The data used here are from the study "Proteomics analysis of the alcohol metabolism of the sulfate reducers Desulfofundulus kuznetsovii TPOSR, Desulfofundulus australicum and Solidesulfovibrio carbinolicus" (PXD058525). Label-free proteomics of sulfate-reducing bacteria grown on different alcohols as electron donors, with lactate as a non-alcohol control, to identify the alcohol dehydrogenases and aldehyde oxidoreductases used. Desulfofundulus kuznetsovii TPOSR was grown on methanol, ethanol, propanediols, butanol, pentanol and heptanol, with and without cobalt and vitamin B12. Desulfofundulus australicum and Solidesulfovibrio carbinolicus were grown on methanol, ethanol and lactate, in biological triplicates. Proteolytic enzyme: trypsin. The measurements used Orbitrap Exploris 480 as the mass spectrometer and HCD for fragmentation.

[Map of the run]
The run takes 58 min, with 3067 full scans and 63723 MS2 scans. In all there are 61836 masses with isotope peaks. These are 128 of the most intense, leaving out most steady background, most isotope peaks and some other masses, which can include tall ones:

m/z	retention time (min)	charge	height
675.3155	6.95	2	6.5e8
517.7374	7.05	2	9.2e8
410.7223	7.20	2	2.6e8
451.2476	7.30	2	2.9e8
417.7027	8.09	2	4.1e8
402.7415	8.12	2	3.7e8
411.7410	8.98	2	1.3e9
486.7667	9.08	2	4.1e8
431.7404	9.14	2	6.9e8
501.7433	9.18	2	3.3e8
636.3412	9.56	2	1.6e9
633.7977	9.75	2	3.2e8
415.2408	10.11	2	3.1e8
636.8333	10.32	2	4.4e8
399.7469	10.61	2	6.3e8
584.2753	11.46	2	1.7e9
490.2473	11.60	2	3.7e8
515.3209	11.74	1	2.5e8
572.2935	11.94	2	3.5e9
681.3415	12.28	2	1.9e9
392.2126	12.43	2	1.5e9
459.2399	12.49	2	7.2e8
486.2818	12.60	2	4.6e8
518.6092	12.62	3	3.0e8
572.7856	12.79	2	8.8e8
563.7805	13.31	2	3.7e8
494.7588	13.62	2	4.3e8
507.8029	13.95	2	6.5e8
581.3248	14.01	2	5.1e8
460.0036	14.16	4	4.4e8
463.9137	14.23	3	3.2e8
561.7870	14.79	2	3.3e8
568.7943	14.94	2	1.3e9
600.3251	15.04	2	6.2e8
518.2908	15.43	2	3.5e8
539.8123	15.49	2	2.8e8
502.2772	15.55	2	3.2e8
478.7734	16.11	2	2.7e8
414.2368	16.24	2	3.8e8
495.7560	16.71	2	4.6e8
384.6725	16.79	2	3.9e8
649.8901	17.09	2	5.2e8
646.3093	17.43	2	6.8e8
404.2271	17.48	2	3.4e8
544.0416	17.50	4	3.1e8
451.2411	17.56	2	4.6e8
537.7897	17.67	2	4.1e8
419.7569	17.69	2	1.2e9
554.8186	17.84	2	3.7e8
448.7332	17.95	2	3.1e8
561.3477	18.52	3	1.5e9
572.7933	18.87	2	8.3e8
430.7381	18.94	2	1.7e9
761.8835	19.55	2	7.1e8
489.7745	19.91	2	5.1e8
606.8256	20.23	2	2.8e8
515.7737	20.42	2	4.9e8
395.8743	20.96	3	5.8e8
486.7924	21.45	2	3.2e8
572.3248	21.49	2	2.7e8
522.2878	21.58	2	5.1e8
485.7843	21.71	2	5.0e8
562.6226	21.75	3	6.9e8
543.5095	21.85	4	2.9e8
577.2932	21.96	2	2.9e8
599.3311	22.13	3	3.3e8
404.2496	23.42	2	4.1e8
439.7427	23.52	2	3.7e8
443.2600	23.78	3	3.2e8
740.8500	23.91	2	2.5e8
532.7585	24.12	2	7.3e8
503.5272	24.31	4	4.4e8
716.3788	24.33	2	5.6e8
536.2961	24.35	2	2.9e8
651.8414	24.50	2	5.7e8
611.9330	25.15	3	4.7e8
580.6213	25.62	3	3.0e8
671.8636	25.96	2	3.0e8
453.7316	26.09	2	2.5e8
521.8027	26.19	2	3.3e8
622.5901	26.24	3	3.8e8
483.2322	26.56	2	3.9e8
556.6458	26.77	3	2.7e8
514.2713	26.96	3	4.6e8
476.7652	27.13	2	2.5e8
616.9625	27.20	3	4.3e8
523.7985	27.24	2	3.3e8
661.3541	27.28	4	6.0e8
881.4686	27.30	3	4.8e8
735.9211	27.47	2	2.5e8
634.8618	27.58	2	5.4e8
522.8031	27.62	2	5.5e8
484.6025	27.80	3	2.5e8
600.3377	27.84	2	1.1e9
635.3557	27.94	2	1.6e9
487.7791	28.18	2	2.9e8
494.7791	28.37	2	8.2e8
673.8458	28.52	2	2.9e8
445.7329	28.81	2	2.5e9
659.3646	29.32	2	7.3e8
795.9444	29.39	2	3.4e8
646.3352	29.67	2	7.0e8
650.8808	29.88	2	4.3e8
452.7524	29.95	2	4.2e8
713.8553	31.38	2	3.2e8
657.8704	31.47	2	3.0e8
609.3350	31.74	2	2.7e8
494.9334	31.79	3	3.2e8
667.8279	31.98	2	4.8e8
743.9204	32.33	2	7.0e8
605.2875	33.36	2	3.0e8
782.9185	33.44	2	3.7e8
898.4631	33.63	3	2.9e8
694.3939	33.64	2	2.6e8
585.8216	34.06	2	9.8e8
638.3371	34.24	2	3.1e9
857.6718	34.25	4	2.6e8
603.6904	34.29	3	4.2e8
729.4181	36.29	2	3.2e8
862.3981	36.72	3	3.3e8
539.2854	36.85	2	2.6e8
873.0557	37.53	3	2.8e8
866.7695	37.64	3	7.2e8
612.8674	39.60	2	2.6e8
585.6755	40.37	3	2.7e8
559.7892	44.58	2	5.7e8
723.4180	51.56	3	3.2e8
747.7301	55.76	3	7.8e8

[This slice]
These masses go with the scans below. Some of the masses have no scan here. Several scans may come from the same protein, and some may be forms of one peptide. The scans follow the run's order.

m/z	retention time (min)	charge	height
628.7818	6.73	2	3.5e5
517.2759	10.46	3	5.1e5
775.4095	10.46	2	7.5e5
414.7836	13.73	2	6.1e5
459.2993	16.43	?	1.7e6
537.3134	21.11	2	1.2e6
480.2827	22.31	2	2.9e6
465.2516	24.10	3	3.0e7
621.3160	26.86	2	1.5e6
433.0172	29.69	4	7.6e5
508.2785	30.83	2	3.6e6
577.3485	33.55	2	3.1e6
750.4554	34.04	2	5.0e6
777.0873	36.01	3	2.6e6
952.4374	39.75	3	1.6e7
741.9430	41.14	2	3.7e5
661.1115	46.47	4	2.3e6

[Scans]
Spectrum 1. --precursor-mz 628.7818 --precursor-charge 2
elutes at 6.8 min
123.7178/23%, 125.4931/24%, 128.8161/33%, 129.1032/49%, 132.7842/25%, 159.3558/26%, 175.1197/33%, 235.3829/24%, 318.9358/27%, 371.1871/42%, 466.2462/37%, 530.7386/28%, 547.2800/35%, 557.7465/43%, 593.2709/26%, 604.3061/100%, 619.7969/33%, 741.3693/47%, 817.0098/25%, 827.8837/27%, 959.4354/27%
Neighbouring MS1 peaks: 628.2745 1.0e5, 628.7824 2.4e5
Fragment assignments: -
Sequence: no confident match

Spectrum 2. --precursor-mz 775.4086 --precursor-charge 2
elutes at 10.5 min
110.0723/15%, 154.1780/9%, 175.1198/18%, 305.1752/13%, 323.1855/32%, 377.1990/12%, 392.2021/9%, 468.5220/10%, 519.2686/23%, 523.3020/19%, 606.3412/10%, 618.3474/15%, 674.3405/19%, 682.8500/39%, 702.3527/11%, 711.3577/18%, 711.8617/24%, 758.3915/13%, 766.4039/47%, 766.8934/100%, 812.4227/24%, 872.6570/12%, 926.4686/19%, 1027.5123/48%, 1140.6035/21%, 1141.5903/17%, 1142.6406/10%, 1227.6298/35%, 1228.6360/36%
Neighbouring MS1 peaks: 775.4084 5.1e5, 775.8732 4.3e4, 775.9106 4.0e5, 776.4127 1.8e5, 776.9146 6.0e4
Fragment assignments: 110.0723 H immonium | 175.1198 y1 | 305.1752 b3-H2O | 323.1855 b3 | 377.1990 y3 | 392.2021 b4-H2O | 519.2686 y5 | 523.3020 b5 | 606.3412 b6-H2O | 618.3474 y6 | 674.3405 y13-NH3^2 | 682.8500 y13^2 | 702.3527 y14-H2O^2 | 711.3577 y14^2 | 711.8617 y14^2 iso1 | 766.4039 precursor-H2O^2 | 766.8934 precursor-NH3^2 | 812.4227 y8 | 926.4686 y9 | 1027.5123 y10 | 1140.6035 y11 | 1227.6298 y12 | 1228.6360 y12 iso1
Sequence: KGHSLTNGHVAAMAR
How sure: very high
Next best: none close
Protein: PHP domain-containing protein (C3Y92_07795, A0A4P6HKI3, Solidesulfovibrio carbinolicus)

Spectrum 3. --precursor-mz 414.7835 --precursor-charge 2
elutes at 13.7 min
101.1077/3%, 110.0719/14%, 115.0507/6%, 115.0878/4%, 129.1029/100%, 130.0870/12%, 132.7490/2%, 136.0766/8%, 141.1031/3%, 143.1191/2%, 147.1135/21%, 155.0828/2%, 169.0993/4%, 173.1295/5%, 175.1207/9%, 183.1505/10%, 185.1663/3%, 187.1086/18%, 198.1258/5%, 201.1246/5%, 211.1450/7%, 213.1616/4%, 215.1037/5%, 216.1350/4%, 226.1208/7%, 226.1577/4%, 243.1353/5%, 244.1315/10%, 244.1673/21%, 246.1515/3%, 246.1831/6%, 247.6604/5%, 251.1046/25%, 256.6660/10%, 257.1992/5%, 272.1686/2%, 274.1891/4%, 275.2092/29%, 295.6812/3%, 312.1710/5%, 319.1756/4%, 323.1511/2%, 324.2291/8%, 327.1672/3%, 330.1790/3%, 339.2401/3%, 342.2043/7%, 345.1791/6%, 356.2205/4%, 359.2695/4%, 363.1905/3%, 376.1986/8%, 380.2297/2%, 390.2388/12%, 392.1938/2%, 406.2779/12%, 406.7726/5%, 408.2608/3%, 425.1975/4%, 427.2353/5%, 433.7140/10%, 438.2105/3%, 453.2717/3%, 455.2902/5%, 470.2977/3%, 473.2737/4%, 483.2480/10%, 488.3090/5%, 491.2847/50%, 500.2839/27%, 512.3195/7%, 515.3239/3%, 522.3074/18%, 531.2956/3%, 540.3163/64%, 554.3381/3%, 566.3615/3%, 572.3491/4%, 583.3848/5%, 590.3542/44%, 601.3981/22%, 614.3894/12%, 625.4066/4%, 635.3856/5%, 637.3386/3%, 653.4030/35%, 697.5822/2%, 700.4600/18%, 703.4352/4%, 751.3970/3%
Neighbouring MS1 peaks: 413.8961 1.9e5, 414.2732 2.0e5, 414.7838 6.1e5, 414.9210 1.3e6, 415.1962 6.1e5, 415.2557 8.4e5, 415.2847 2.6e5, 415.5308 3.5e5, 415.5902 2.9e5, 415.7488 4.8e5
Fragment assignments: 101.1077 a1 | 129.1029 y1-H2O | 130.0870 y1-NH3 | 147.1135 y1 | 211.1450 b2-NH3 | 246.1831 y2 | 324.2291 b3-NH3 | 359.2695 y3 | 406.2779 precursor-NH3^2 | 453.2717 b4-NH3 | 470.2977 b4 | 488.3090 y4 | 566.3615 b5-NH3 | 583.3848 b5 | 601.3981 y5 | 700.4600 y6
Sequence: KVLELVK
How sure: high
Next best: none close
Protein: ComEC family competence protein (C3Y92_13780, A0A4P6HNK8, Solidesulfovibrio carbinolicus)

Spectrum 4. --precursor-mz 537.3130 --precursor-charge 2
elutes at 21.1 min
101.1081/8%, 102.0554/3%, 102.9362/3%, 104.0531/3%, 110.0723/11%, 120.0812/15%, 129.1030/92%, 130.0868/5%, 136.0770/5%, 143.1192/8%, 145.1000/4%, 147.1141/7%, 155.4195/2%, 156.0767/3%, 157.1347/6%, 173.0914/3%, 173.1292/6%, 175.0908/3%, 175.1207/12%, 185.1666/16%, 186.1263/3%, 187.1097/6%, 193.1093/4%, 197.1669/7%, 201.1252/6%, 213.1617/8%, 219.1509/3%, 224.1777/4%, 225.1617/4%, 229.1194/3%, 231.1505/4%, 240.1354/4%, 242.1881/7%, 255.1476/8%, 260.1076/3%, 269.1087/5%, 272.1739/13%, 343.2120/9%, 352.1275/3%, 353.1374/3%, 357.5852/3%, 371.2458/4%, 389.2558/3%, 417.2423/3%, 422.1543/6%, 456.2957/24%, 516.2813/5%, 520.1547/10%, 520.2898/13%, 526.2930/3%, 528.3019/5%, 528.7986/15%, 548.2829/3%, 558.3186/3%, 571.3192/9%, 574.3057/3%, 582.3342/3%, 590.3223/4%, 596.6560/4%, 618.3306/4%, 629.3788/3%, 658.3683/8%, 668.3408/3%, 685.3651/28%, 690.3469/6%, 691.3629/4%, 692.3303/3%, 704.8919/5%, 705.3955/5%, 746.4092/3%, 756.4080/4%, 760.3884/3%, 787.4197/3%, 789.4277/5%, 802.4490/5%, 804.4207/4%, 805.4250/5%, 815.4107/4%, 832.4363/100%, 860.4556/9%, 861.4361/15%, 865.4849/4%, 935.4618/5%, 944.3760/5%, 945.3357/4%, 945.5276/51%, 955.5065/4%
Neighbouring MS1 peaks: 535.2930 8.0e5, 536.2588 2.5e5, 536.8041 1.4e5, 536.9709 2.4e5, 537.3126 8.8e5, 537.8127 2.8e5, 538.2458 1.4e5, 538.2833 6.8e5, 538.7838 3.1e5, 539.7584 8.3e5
Fragment assignments: 101.1081 a1 | 120.0812 F immonium | 175.1207 y1 | 201.1252 DL-CO internal | 224.1777 b2-H2O | 225.1617 b2-NH3 | 229.1194 DL internal | 242.1881 b2 | 255.1476 y2-NH3 | 272.1739 y2 | 343.2120 y3 | 371.2458 b3-H2O | 389.2558 b3 | 456.2957 y4 | 528.3019 precursor-H2O^2 | 528.7986 precursor-NH3^2 | 571.3192 y5 | 618.3306 b5 | 668.3408 y6-NH3 | 685.3651 y6 | 802.4490 b7 | 815.4107 y7-NH3 | 832.4363 y7 | 945.5276 y8
Sequence: KLFNDLAPR
How sure: very high
Next best: none close
Protein: Large ribosomal subunit protein bL17 (rplQ, A0A1M6GAK4, Desulfofundulus thermosubterraneus)

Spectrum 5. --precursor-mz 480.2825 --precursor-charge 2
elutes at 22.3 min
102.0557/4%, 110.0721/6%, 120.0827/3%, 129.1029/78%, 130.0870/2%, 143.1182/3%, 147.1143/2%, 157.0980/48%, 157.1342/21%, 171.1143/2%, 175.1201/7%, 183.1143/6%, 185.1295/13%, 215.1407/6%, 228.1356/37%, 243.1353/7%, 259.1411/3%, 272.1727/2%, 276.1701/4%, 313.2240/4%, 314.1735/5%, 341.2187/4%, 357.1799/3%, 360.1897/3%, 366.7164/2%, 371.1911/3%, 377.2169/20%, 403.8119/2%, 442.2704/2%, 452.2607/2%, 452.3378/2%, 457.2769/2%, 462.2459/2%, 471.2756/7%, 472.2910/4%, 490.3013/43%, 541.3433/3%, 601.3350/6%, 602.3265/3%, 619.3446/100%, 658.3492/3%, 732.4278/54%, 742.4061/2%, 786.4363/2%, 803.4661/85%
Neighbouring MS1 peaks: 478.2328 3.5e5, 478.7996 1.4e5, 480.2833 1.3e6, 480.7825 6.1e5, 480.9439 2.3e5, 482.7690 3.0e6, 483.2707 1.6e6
Fragment assignments: 102.0557 E immonium | 129.1029 a2 | 143.1182 VA-CO internal | 157.0980 b2 | 157.1342 AL-CO internal | 171.1143 VA internal | 175.1201 y1 | 185.1295 AL internal | 215.1407 IT internal | 228.1356 b3 | 243.1353 LE internal | 259.1411 y2-NH3 | 276.1701 y2 | 313.2240 a4 | 314.1735 ALE internal | 341.2187 b4 | 360.1897 y3-NH3 | 366.7164 y6^2 | 377.2169 y3 | 471.2756 precursor-H2O^2 | 472.2910 y4-H2O | 490.3013 y4 | 601.3350 y5-H2O | 619.3446 y5 | 732.4278 y6 | 786.4363 y7-NH3 | 803.4661 y7
Sequence: GVALEITTR
How sure: very high
Next best: none close
Protein: PHP domain-containing protein (C3Y92_07795, A0A4P6HKI3, Solidesulfovibrio carbinolicus)

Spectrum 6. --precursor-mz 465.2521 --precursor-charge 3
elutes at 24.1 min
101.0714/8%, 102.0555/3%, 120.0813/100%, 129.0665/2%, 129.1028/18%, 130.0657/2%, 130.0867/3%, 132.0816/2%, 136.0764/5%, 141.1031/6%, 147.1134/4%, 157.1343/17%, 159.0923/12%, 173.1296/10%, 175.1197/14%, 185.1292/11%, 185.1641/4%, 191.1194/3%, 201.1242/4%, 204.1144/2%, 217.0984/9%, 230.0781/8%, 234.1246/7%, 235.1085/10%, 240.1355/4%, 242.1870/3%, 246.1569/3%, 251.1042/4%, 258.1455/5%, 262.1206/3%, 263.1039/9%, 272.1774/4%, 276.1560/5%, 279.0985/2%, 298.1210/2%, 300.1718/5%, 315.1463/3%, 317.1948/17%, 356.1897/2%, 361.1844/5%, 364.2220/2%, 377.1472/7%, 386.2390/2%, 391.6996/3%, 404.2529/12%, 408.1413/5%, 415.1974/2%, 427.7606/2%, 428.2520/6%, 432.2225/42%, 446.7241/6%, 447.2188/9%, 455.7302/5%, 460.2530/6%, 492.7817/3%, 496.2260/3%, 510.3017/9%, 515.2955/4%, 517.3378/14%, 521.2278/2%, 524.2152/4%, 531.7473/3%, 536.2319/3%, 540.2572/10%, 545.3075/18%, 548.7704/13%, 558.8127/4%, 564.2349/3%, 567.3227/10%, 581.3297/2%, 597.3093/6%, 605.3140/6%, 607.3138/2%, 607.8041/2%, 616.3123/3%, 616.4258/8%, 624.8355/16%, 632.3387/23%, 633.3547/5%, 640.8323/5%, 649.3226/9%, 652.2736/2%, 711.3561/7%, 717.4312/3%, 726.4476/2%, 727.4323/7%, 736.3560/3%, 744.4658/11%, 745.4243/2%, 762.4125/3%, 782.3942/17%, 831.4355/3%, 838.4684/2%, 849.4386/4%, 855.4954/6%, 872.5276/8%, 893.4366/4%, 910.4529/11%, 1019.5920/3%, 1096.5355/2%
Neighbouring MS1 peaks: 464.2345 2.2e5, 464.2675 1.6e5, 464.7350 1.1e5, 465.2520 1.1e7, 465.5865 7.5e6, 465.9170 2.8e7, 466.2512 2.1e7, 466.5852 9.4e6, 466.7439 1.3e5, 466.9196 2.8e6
Fragment assignments: 101.0714 Q immonium | 157.1343 a2 | 159.0923 W immonium | 175.1197 y1 | 185.1292 b2 | 361.1844 y3 | 391.6996 y7^2 | 446.7241 y8-H2O^2 | 447.2188 y8-NH3^2 | 455.7302 y8^2 | 460.2530 y4 | 540.2572 y9-NH3^2 | 548.7704 y9^2 | 597.3093 y5 | 605.3140 y10^2 | 640.8323 y11^2 | 711.3561 y6 | 782.3942 y7 | 910.4529 y8 | 1096.5355 y9
Sequence: LALWQANHVADR
How sure: very high
Next best: none close
Protein: Porphobilinogen deaminase (hemC, A0A4P6HNC7, Solidesulfovibrio carbinolicus)
Probable co-eluting peptide: FDNFQQVIKEK, 3+, precursor 465.92. Ions: 147.1134 y1 | 263.1039 b2 | 276.1560 y2 | 377.1472 b3 | 404.2529 y3 | 517.3378 y4 | 524.2152 b4 | 652.2736 b5 | 744.4658 y6 | 872.5276 y7 | 1019.5920 y8

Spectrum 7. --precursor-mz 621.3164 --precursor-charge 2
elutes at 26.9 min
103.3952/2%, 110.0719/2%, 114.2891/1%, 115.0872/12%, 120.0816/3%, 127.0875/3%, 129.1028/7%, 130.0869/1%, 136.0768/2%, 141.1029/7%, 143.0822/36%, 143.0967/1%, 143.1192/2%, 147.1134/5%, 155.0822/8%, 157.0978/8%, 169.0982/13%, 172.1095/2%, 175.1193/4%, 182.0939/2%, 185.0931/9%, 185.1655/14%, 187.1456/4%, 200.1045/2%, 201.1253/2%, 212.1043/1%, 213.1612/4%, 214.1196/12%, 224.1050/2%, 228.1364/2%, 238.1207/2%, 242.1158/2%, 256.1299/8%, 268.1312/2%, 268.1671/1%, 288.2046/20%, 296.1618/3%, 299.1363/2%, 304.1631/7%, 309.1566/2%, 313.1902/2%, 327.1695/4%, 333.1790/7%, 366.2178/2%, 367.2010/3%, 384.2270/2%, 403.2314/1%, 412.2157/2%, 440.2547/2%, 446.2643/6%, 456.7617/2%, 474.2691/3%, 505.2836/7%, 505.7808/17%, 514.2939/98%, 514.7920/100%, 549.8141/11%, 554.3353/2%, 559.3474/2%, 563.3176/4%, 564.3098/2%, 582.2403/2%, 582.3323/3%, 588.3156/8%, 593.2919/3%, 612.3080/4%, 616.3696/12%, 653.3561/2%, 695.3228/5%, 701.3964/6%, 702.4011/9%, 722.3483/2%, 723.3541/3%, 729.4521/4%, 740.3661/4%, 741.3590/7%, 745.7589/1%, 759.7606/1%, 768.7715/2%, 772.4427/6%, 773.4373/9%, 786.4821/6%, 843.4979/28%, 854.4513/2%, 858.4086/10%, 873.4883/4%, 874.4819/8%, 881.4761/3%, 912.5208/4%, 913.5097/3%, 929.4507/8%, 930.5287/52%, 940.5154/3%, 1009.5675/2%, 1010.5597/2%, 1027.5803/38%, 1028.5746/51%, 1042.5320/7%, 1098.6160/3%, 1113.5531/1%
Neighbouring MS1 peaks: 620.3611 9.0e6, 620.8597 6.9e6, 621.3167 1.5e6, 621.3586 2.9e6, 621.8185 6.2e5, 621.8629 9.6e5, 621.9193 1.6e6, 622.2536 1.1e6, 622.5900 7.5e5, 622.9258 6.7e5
Fragment assignments: 136.0768 Y immonium | 172.1095 a2 | 175.1193 y1 | 182.0939 b2-H2O | 200.1045 b2 | 296.1618 b3-NH3 | 304.1631 y2 | 313.1902 b3 | 366.2178 b4-H2O | 367.2010 b4-NH3 | 384.2270 b4 | 612.3080 precursor-H2O^2 | 858.4086 y6 | 929.4507 y7 | 1042.5320 y8 | 1113.5531 y9
Sequence: QALAYIYDER
How sure: high
Next best: none close
Protein: Large ribosomal subunit protein bL17 (rplQ, A0A1M6GAK4, Desulfofundulus thermosubterraneus)
Probable co-eluting peptide: AAAPSGGLGLLGEK, 2+, precursor 620.85. Ions: 143.0822 b2 | 147.1134 y1 | 214.1196 b3 | 333.1790 y3 | 446.2643 y4 | 559.3474 y5 | 616.3696 y6 | 729.4521 y7 | 786.4821 y8 | 843.4979 y9 | 930.5287 y10 | 1027.5803 y11

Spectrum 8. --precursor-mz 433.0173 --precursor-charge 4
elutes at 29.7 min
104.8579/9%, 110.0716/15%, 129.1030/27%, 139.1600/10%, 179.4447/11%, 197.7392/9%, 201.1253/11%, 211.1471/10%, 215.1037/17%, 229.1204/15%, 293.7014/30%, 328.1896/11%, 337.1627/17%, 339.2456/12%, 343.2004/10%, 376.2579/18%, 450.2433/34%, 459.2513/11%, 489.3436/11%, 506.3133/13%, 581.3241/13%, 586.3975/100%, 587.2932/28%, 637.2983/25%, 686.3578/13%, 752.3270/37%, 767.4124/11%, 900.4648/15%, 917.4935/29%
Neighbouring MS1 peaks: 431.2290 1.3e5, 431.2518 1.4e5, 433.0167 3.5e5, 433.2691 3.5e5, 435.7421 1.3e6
Fragment assignments: 110.0716 H immonium | 129.1030 y1-H2O | 201.1253 DL-CO internal | 211.1471 LP internal | 215.1037 VD internal | 229.1204 DL internal | 293.7014 y5^2 | 328.1896 VDL internal | 337.1627 b3 | 343.2004 b7-H2O^2 | 376.2579 y3 | 450.2433 b9-H2O^2 | 459.2513 b9^2 | 489.3436 y4 | 586.3975 y5 | 587.2932 b6-NH3 | 900.4648 b9-NH3 | 917.4935 b9
Sequence: QAHPGLVVDLLPIKTK
How sure: high
Next best: none close
Protein: Porphobilinogen deaminase (hemC, A0A4P6HNC7, Solidesulfovibrio carbinolicus)

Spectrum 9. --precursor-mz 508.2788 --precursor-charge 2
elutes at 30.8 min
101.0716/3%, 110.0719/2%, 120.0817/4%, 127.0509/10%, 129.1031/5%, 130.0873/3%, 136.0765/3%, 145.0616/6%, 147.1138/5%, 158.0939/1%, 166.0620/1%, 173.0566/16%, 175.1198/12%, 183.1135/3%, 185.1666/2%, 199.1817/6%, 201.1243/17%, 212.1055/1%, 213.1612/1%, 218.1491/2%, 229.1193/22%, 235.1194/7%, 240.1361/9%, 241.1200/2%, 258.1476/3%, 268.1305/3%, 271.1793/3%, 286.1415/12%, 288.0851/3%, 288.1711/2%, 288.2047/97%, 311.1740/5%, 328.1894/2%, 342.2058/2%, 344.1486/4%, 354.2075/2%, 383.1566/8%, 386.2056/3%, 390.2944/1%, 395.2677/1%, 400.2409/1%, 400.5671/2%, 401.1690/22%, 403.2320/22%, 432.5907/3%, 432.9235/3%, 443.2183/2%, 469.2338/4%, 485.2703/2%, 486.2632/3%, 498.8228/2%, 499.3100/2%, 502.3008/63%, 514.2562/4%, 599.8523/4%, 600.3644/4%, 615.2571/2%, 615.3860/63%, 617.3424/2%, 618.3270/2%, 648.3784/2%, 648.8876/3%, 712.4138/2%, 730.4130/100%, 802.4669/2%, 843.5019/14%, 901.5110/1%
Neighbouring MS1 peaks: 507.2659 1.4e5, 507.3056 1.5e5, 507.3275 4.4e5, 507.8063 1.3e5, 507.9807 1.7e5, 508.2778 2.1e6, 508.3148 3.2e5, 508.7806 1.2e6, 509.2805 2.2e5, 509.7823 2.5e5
Fragment assignments: 145.0616 a2 | 158.0939 y1-NH3 | 173.0566 b2 | 175.1198 y1 | 185.1666 IV-CO internal | 201.1243 DL-CO internal | 213.1612 IV internal | 229.1193 DL internal | 258.1476 a3 | 268.1305 b3-H2O | 271.1793 y2-NH3 | 286.1415 b3 | 288.2047 y2 | 328.1894 DIV internal | 342.2058 LDI internal | 344.1486 DLD internal | 383.1566 b4-H2O | 386.2056 y3-NH3 | 401.1690 b4 | 403.2320 y3 | 443.2183 DIVD internal | 485.2703 y4-NH3 | 502.3008 y4 | 514.2562 b5 | 615.3860 y5 | 730.4130 y6 | 843.5019 y7
Sequence: GDLDIVDLR
How sure: very high
Next best: none close
Protein: Porphobilinogen deaminase (hemC, A0A4P6HNC7, Solidesulfovibrio carbinolicus)

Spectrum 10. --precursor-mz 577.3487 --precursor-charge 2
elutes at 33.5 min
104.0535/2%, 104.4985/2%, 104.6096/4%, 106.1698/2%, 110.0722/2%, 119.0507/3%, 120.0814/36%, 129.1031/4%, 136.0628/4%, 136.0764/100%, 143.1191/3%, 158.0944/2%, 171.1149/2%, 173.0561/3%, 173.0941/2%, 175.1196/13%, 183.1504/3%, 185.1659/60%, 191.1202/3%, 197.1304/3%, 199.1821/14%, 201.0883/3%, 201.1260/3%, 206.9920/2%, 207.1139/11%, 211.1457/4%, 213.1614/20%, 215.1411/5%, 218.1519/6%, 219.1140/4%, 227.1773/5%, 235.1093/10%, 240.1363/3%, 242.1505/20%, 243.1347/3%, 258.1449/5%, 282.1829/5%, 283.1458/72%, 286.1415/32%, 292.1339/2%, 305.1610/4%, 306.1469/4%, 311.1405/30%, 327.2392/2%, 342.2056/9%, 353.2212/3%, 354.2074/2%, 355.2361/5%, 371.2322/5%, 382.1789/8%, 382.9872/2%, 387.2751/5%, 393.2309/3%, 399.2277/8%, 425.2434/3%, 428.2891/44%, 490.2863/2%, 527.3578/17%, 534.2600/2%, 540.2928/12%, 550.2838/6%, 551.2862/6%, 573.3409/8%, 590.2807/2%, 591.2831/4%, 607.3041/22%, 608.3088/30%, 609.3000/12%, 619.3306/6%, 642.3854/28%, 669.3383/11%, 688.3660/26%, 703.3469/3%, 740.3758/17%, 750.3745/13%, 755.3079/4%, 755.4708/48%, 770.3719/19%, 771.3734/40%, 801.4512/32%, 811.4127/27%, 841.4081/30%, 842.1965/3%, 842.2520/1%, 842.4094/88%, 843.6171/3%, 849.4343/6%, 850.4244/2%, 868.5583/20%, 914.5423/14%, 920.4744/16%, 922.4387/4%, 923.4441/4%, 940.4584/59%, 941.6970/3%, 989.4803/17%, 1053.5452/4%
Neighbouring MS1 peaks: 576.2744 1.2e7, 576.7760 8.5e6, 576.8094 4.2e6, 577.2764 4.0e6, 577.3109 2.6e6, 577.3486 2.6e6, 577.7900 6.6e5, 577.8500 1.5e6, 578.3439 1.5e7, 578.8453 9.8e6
Fragment assignments: 129.1031 y1-H2O | 173.0561 b2 | 201.1260 y2-NH3 | 218.1519 y2 | 258.1449 a3 | 286.1415 b3 | 371.2322 a4 | 399.2277 b4 | 428.2891 y4 | 527.3578 y5 | 642.3854 y6 | 755.4708 y7 | 868.5583 y8
Sequence: GDIILDVPLAK
How sure: very high
Next best: none close
Protein: Porphobilinogen deaminase (hemC, A0A4P6HNC7, Solidesulfovibrio carbinolicus)
Probable co-eluting peptide: VIEAAEFFAR, 2+, precursor 576.81. Ions: 175.1196 y1 | 213.1614 b2 | 342.2056 b3 | 540.2928 y4 | 669.3383 y5 | 740.3758 y6 | 811.4127 y7 | 940.4584 y8 | 1053.5452 y9

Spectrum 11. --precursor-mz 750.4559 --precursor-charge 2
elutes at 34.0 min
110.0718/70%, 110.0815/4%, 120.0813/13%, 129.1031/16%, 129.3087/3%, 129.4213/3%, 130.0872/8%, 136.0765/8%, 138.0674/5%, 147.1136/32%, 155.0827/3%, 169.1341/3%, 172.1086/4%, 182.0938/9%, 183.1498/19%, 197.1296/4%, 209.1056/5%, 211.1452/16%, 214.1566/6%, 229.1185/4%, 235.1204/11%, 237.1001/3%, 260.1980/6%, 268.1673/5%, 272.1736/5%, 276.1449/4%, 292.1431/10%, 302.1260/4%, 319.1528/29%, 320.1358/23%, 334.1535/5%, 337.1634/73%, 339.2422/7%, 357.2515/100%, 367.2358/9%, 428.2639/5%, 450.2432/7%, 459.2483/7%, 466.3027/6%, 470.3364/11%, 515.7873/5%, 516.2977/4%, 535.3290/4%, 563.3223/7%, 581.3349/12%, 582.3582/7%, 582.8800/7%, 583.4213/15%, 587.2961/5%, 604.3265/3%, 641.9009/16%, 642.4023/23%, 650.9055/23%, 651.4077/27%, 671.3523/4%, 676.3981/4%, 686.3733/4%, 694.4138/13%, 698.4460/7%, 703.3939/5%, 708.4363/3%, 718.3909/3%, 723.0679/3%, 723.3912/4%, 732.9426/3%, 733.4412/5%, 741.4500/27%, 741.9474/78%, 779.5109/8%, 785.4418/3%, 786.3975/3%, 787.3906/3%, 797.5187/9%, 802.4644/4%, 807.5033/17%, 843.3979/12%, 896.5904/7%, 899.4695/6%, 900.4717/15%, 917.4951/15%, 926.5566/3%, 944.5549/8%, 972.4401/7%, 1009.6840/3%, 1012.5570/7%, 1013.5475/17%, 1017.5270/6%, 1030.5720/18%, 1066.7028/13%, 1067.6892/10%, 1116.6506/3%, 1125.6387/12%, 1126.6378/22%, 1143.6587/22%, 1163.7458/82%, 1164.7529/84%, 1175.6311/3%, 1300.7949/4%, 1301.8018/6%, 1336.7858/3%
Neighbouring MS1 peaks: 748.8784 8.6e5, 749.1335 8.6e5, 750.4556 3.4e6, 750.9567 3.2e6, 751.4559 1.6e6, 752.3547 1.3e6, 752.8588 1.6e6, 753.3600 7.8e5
Relative to scan 8, the neutral mass is about 229.14 Da lighter. Shared peaks include that scan's b3, b9 and b9^2. Moved by the same mass: that scan's y3 to 147.1136 (y1 here), y4 to 260.1980 (y2 here), y5 to 357.2515 (y3 here).
Fragment assignments: 110.0718 H immonium | 129.1031 y1-H2O | 130.0872 y1-NH3 | 147.1136 y1 | 155.0827 PG internal | 172.1086 a2 | 182.0938 b2-H2O | 183.1498 LP-CO internal | 209.1056 AH internal | 211.1452 LP internal | 229.1185 DL internal | 235.1204 HP internal | 260.1980 y2 | 268.1673 PGL internal | 292.1431 HPG internal | 319.1528 b3-H2O | 320.1358 b3-NH3 | 337.1634 b3 | 339.2422 y3-H2O | 357.2515 y3 | 367.2358 PGLV internal | 450.2432 b9-H2O^2 | 459.2483 b9^2 | 466.3027 PGLVV internal | 470.3364 y4 | 515.7873 b10^2 | 563.3223 b11-H2O^2 | 581.3349 PGLVVD internal | 583.4213 y5 | 587.2961 b6-NH3 | 604.3265 b6 | 641.9009 y12-H2O^2 | 642.4023 y12-H2O^2 iso1 | 650.9055 y12^2 | 651.4077 y12^2 iso1 | 686.3733 b7-NH3 | 698.4460 y6 | 703.3939 b7 | 741.4500 precursor-H2O^2 | 741.9474 precursor-NH3^2 | 779.5109 y7-H2O | 785.4418 b8-NH3 | 797.5187 y7 | 802.4644 b8 | 896.5904 y8 | 899.4695 b9-H2O | 900.4717 b9-NH3 | 917.4951 b9 | 1009.6840 y9 | 1012.5570 b10-H2O | 1013.5475 b10-NH3 | 1030.5720 b10 | 1066.7028 y10 | 1125.6387 b11-H2O | 1126.6378 b11-NH3 | 1143.6587 b11 | 1163.7458 y11 | 1164.7529 y11 iso1 | 1300.7949 y12 | 1301.8018 y12 iso1 | 1336.7858 b13-NH3
Sequence: QAHPGLVVDLLPIK
How sure: very high
Next best: none close
Protein: Porphobilinogen deaminase (hemC, A0A4P6HNC7, Solidesulfovibrio carbinolicus)
Probable co-eluting peptide: VMRPGLAYEFLEGDGGEGVPR, 3+, precursor 750.38. Ions: 272.1736 y2 | 428.2639 y4 | 671.3523 y7 | 843.3979 y9 | 972.4401 y10 | 1017.5270 b9

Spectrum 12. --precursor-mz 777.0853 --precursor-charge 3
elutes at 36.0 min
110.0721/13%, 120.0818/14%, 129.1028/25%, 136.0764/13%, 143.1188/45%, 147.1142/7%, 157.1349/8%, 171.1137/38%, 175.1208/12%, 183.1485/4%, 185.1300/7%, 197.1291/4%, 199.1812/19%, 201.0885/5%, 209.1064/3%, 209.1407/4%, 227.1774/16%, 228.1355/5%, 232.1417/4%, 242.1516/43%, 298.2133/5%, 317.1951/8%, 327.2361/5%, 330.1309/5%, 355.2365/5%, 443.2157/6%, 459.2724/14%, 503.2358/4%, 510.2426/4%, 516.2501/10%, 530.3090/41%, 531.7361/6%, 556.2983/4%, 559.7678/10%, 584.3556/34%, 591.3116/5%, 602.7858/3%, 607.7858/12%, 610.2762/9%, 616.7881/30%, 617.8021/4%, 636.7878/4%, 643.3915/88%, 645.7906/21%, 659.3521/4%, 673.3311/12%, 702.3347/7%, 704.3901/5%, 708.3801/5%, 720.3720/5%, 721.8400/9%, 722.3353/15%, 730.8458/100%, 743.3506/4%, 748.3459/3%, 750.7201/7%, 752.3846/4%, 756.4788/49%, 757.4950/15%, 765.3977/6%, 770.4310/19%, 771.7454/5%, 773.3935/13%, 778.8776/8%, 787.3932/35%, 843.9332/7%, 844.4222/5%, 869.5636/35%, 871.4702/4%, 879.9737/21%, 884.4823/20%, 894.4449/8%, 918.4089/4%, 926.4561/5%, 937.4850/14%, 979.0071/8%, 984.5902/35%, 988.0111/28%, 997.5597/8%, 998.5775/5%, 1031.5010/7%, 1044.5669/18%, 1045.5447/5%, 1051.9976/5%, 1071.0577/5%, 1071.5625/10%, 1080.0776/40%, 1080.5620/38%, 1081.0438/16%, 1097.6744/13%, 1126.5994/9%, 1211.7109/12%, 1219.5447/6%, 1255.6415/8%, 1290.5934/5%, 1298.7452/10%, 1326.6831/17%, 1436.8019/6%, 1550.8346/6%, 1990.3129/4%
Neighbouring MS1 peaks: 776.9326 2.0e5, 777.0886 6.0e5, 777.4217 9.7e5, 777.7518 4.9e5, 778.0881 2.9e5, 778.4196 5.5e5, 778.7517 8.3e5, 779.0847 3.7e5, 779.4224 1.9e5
Fragment assignments: 110.0721 H immonium | 143.1188 a2 | 157.1349 AL-CO internal | 171.1137 b2 | 175.1208 y1 | 185.1300 AL internal | 209.1064 HA internal | 228.1355 NL internal | 232.1417 y2 | 242.1516 b3 | 355.2365 b4 | 459.2724 y4 | 516.2501 b10^2 | 530.3090 y5 | 559.7678 b11^2 | 607.7858 b12-H2O^2 | 616.7881 b12^2 | 643.3915 y6 | 673.3311 b13^2 | 708.3801 b7 | 721.8400 b14-H2O^2 | 722.3353 b14-NH3^2 | 730.8458 b14^2 | 756.4788 y7 | 778.8776 b15-NH3^2 | 787.3932 b15^2 | 843.9332 b16^2 | 869.5636 y8 | 879.9737 y16^2 | 894.4449 b9 | 937.4850 y17^2 | 979.0071 y18-H2O^2 | 984.5902 y9 | 988.0111 y18^2 | 1031.5010 b10 | 1071.0577 y20-H2O^2 | 1071.5625 y20-NH3^2 | 1080.0776 y20^2 | 1097.6744 y10 | 1211.7109 y11 | 1298.7452 y12 | 1550.8346 y14
Sequence: AVALTDHADHSNLDLILANIGR
How sure: very high
Next best: none close
Protein: PHP domain-containing protein (C3Y92_07795, A0A4P6HKI3, Solidesulfovibrio carbinolicus)
Probable co-eluting peptide: LIAEELNWPAVAAR, 2+, precursor 776.93. Ions: 227.1774 b2 | 298.2133 b3 | 317.1951 y3 | 556.2983 b5 | 584.3556 y6 | 770.4310 y7 | 884.4823 y8 | 997.5597 y9 | 1326.6831 y12

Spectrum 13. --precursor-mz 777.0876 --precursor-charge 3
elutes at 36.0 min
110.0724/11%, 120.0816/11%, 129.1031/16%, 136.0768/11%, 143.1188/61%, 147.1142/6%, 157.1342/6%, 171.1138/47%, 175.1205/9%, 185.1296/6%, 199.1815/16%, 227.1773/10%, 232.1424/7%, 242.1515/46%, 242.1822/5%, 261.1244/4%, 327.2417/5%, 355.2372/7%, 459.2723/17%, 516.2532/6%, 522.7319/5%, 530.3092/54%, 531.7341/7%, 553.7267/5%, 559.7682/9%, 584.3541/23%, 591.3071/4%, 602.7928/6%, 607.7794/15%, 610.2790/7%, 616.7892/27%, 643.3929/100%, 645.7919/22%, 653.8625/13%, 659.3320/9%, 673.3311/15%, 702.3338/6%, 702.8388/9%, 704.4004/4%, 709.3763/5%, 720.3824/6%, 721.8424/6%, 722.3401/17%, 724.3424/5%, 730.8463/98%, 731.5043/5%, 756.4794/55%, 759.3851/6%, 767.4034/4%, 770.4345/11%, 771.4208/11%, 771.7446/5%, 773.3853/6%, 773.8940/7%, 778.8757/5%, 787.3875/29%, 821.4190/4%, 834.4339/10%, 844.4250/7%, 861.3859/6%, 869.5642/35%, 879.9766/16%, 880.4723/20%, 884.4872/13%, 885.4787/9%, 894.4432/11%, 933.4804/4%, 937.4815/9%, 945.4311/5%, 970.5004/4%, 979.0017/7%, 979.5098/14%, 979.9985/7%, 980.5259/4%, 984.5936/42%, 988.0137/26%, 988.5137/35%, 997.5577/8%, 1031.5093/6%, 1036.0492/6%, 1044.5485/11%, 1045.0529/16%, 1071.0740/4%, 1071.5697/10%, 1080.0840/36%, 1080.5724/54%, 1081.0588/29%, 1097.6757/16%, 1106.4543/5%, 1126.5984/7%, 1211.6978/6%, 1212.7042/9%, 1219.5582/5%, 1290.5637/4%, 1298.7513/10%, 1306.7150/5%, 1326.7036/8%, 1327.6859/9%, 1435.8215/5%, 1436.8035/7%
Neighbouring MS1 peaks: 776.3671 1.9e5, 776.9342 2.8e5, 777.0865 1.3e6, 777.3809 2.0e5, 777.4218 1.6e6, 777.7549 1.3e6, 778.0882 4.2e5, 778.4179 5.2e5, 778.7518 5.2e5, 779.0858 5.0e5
Same precursor as scan 12 and at about the same time. The peaks in common include that scan's y8, y9, y10, y12, y16^2, y17^2, y18^2 and y20^2.
Fragment assignments: 110.0724 H immonium | 143.1188 a2 | 157.1342 AL-CO internal | 171.1138 b2 | 175.1205 y1 | 185.1296 AL internal | 199.1815 LI-CO internal | 227.1773 LI internal | 232.1424 y2 | 242.1515 b3 | 327.2417 a4 | 355.2372 b4 | 459.2723 y4 | 516.2532 b10^2 | 530.3092 y5 | 559.7682 b11^2 | 607.7794 b12-H2O^2 | 616.7892 b12^2 | 643.3929 y6 | 673.3311 b13^2 | 720.3824 y20^3 | 721.8424 b14-H2O^2 | 722.3401 b14-NH3^2 | 730.8463 b14^2 | 756.4794 y7 | 767.4034 y14-NH3^2 | 771.4208 precursor-NH3^3 | 778.8757 b15-NH3^2 | 787.3875 b15^2 | 869.5642 y8 | 879.9766 y16^2 | 880.4723 y16^2 iso1 | 894.4432 b9 | 937.4815 y17^2 | 979.0017 y18-H2O^2 | 979.5098 y18-NH3^2 | 984.5936 y9 | 988.0137 y18^2 | 988.5137 y18^2 iso1 | 1031.5093 b10 | 1036.0492 y19-NH3^2 | 1044.5485 y19^2 | 1045.0529 y19^2 iso1 | 1071.0740 y20-H2O^2 | 1071.5697 y20-NH3^2 | 1080.0840 y20^2 | 1097.6757 y10 | 1298.7513 y12 | 1435.8215 y13
Sequence: AVALTDHADHSNLDLILANIGR
How sure: very high
Next best: none close
Protein: PHP domain-containing protein (C3Y92_07795, A0A4P6HKI3, Solidesulfovibrio carbinolicus)

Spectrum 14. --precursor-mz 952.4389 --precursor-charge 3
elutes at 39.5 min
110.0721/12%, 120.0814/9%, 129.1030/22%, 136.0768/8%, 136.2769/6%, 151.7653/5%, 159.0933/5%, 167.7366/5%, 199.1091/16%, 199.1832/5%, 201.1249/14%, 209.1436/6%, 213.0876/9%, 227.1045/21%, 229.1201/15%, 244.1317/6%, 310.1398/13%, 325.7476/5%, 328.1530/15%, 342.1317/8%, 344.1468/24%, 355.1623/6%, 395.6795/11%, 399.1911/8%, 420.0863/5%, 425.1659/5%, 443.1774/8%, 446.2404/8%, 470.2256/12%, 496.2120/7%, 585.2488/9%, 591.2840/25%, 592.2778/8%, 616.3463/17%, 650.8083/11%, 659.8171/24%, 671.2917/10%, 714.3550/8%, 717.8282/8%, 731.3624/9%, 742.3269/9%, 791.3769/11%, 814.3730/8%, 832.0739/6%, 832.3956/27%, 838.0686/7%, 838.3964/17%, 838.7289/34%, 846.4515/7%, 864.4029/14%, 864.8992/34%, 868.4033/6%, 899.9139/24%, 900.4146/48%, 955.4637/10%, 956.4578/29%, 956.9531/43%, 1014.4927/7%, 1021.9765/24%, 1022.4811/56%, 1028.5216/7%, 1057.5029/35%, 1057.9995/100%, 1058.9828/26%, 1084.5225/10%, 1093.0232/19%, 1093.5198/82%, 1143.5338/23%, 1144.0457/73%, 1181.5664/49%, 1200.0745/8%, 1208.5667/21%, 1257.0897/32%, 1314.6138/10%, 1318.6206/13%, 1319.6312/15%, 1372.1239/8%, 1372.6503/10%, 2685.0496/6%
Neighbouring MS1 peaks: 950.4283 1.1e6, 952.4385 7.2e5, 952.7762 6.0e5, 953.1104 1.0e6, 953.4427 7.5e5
Fragment assignments: 110.0721 H immonium | 120.0814 F immonium | 201.1249 a2 | 229.1201 b2 | 244.1317 TAA internal | 310.1398 PET-H2O internal | 328.1530 PET internal | 342.1317 DPE internal | 344.1468 b3 | 399.1911 PETA internal | 443.1774 DPET internal | 446.2404 y4 | 470.2256 PETAA internal | 591.2840 y11^2 | 616.3463 y6 | 650.8083 y12-H2O^2 | 659.8171 y12^2 | 671.2917 b6 | 714.3550 y7-NH3 | 731.3624 y7 | 742.3269 b7 | 864.4029 y15^2 | 899.9139 y16^2 | 900.4146 y16^2 iso1 | 955.4637 y9 | 956.4578 y17^2 | 956.9531 y17^2 iso1 | 1021.9765 y18^2 | 1022.4811 y18^2 iso1 | 1057.5029 b10 | 1084.5225 y10 | 1093.0232 y20^2 | 1143.5338 y21^2 | 1181.5664 y11 | 1318.6206 y12 | 1319.6312 y12 iso1
Sequence: LDDPETAAMLAFFDHPESHDAVAAER
How sure: very high
Next best: none close
Protein: Porphobilinogen deaminase (hemC, A0A4P6HNC7, Solidesulfovibrio carbinolicus)

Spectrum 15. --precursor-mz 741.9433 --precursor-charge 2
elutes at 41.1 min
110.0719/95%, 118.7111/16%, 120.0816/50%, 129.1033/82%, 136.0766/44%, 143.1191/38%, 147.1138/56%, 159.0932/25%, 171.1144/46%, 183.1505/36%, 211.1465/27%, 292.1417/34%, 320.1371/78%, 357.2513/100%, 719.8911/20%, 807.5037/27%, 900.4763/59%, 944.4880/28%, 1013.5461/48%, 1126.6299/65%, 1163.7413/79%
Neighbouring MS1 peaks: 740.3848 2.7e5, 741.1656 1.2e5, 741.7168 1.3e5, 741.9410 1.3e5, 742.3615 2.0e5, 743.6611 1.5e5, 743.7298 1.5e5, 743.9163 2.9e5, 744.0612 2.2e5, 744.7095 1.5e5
Compared with scan 11, this peptide measures about 17.03 Da lighter. The peaks in common include scan 11's y1, y3 and y11. Moved by the same mass: that scan's b3 to 320.1371, b10 to 1013.5461, b11 to 1126.6299.
Fragment assignments: 110.0719 H immonium | 129.1033 y1-H2O | 143.1191 GL-CO internal | 147.1138 y1 | 171.1144 GL internal | 183.1505 LP-CO internal | 211.1465 LP internal | 292.1417 a3 | 320.1371 b3 | 357.2513 y3 | 1013.5461 b10 | 1126.6299 b11 | 1163.7413 y11
Sequence: (pyro)-QAHPGLVVDLLPIK
How sure: high
Next best: none close
Protein: Porphobilinogen deaminase (hemC, A0A4P6HNC7, Solidesulfovibrio carbinolicus)

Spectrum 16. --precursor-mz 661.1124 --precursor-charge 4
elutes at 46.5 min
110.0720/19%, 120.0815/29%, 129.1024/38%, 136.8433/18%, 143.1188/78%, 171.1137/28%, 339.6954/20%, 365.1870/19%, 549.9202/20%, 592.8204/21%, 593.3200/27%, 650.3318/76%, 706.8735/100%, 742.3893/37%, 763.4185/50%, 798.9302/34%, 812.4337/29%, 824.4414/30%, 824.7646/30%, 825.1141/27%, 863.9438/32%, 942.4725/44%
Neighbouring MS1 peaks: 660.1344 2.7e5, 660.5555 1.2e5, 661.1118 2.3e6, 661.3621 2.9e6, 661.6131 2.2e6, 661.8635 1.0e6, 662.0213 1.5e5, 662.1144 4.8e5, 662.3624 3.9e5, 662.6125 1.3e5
Fragment assignments: 110.0720 H immonium | 120.0815 F immonium | 129.1024 y1-H2O | 143.1188 a2 | 171.1137 b2 | 365.1870 y3 | 592.8204 y11^2 | 593.3200 y11^2 iso1 | 650.3318 y12^2 | 706.8735 y13^2 | 742.3893 y20^3 | 763.4185 y14^2 | 798.9302 y15^2 | 824.4414 y22^3
Sequence: GLFVKEIEEALLDGRADLAVHSMK
How sure: high
Next best: none close
Protein: Porphobilinogen deaminase (hemC, A0A4P6HNC7, Solidesulfovibrio carbinolicus)

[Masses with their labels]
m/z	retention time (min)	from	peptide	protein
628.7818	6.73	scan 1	no label	-
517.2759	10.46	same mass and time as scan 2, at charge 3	KGHSLTNGHVAAMAR	PHP domain-containing protein (A0A4P6HKI3)
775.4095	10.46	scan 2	KGHSLTNGHVAAMAR	PHP domain-containing protein (A0A4P6HKI3)
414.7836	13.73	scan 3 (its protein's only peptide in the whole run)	KVLELVK	ComEC family competence protein (A0A4P6HNK8) (rests on one peptide)
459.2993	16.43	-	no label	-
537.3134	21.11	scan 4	KLFNDLAPR	rplQ
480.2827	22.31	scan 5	GVALEITTR	PHP domain-containing protein (A0A4P6HKI3)
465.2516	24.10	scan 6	LALWQANHVADR	hemC
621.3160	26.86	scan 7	QALAYIYDER	rplQ
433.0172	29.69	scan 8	QAHPGLVVDLLPIKTK	hemC
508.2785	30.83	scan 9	GDLDIVDLR	hemC
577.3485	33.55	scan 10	GDIILDVPLAK	hemC
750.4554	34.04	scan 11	QAHPGLVVDLLPIK	hemC
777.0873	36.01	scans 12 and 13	AVALTDHADHSNLDLILANIGR	PHP domain-containing protein (A0A4P6HKI3)
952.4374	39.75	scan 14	LDDPETAAMLAFFDHPESHDAVAAER	hemC
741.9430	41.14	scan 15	(pyro)-QAHPGLVVDLLPIK	hemC
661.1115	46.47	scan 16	GLFVKEIEEALLDGRADLAVHSMK	hemC

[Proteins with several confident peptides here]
- Scans 2, 5, 12 and 13: 3 peptides of PHP domain-containing protein (C3Y92_07795, A0A4P6HKI3, Solidesulfovibrio carbinolicus). These scans cover residues 31-52 and 139-162 of its 221 residues.
- Scans 4 and 7: 2 peptides of Large ribosomal subunit protein bL17 (rplQ, A0A1M6GAK4, Desulfofundulus thermosubterraneus). These scans cover residues 61-70 and 74-82 of its 112 residues.
- Scans 6, 8, 9, 10, 11, 14, 15 and 16: 7 peptides of Porphobilinogen deaminase (hemC, A0A4P6HNC7, Solidesulfovibrio carbinolicus). These scans cover residues 14-25, 28-54, 59-82, 140-148 and 206-231 of its 311 residues.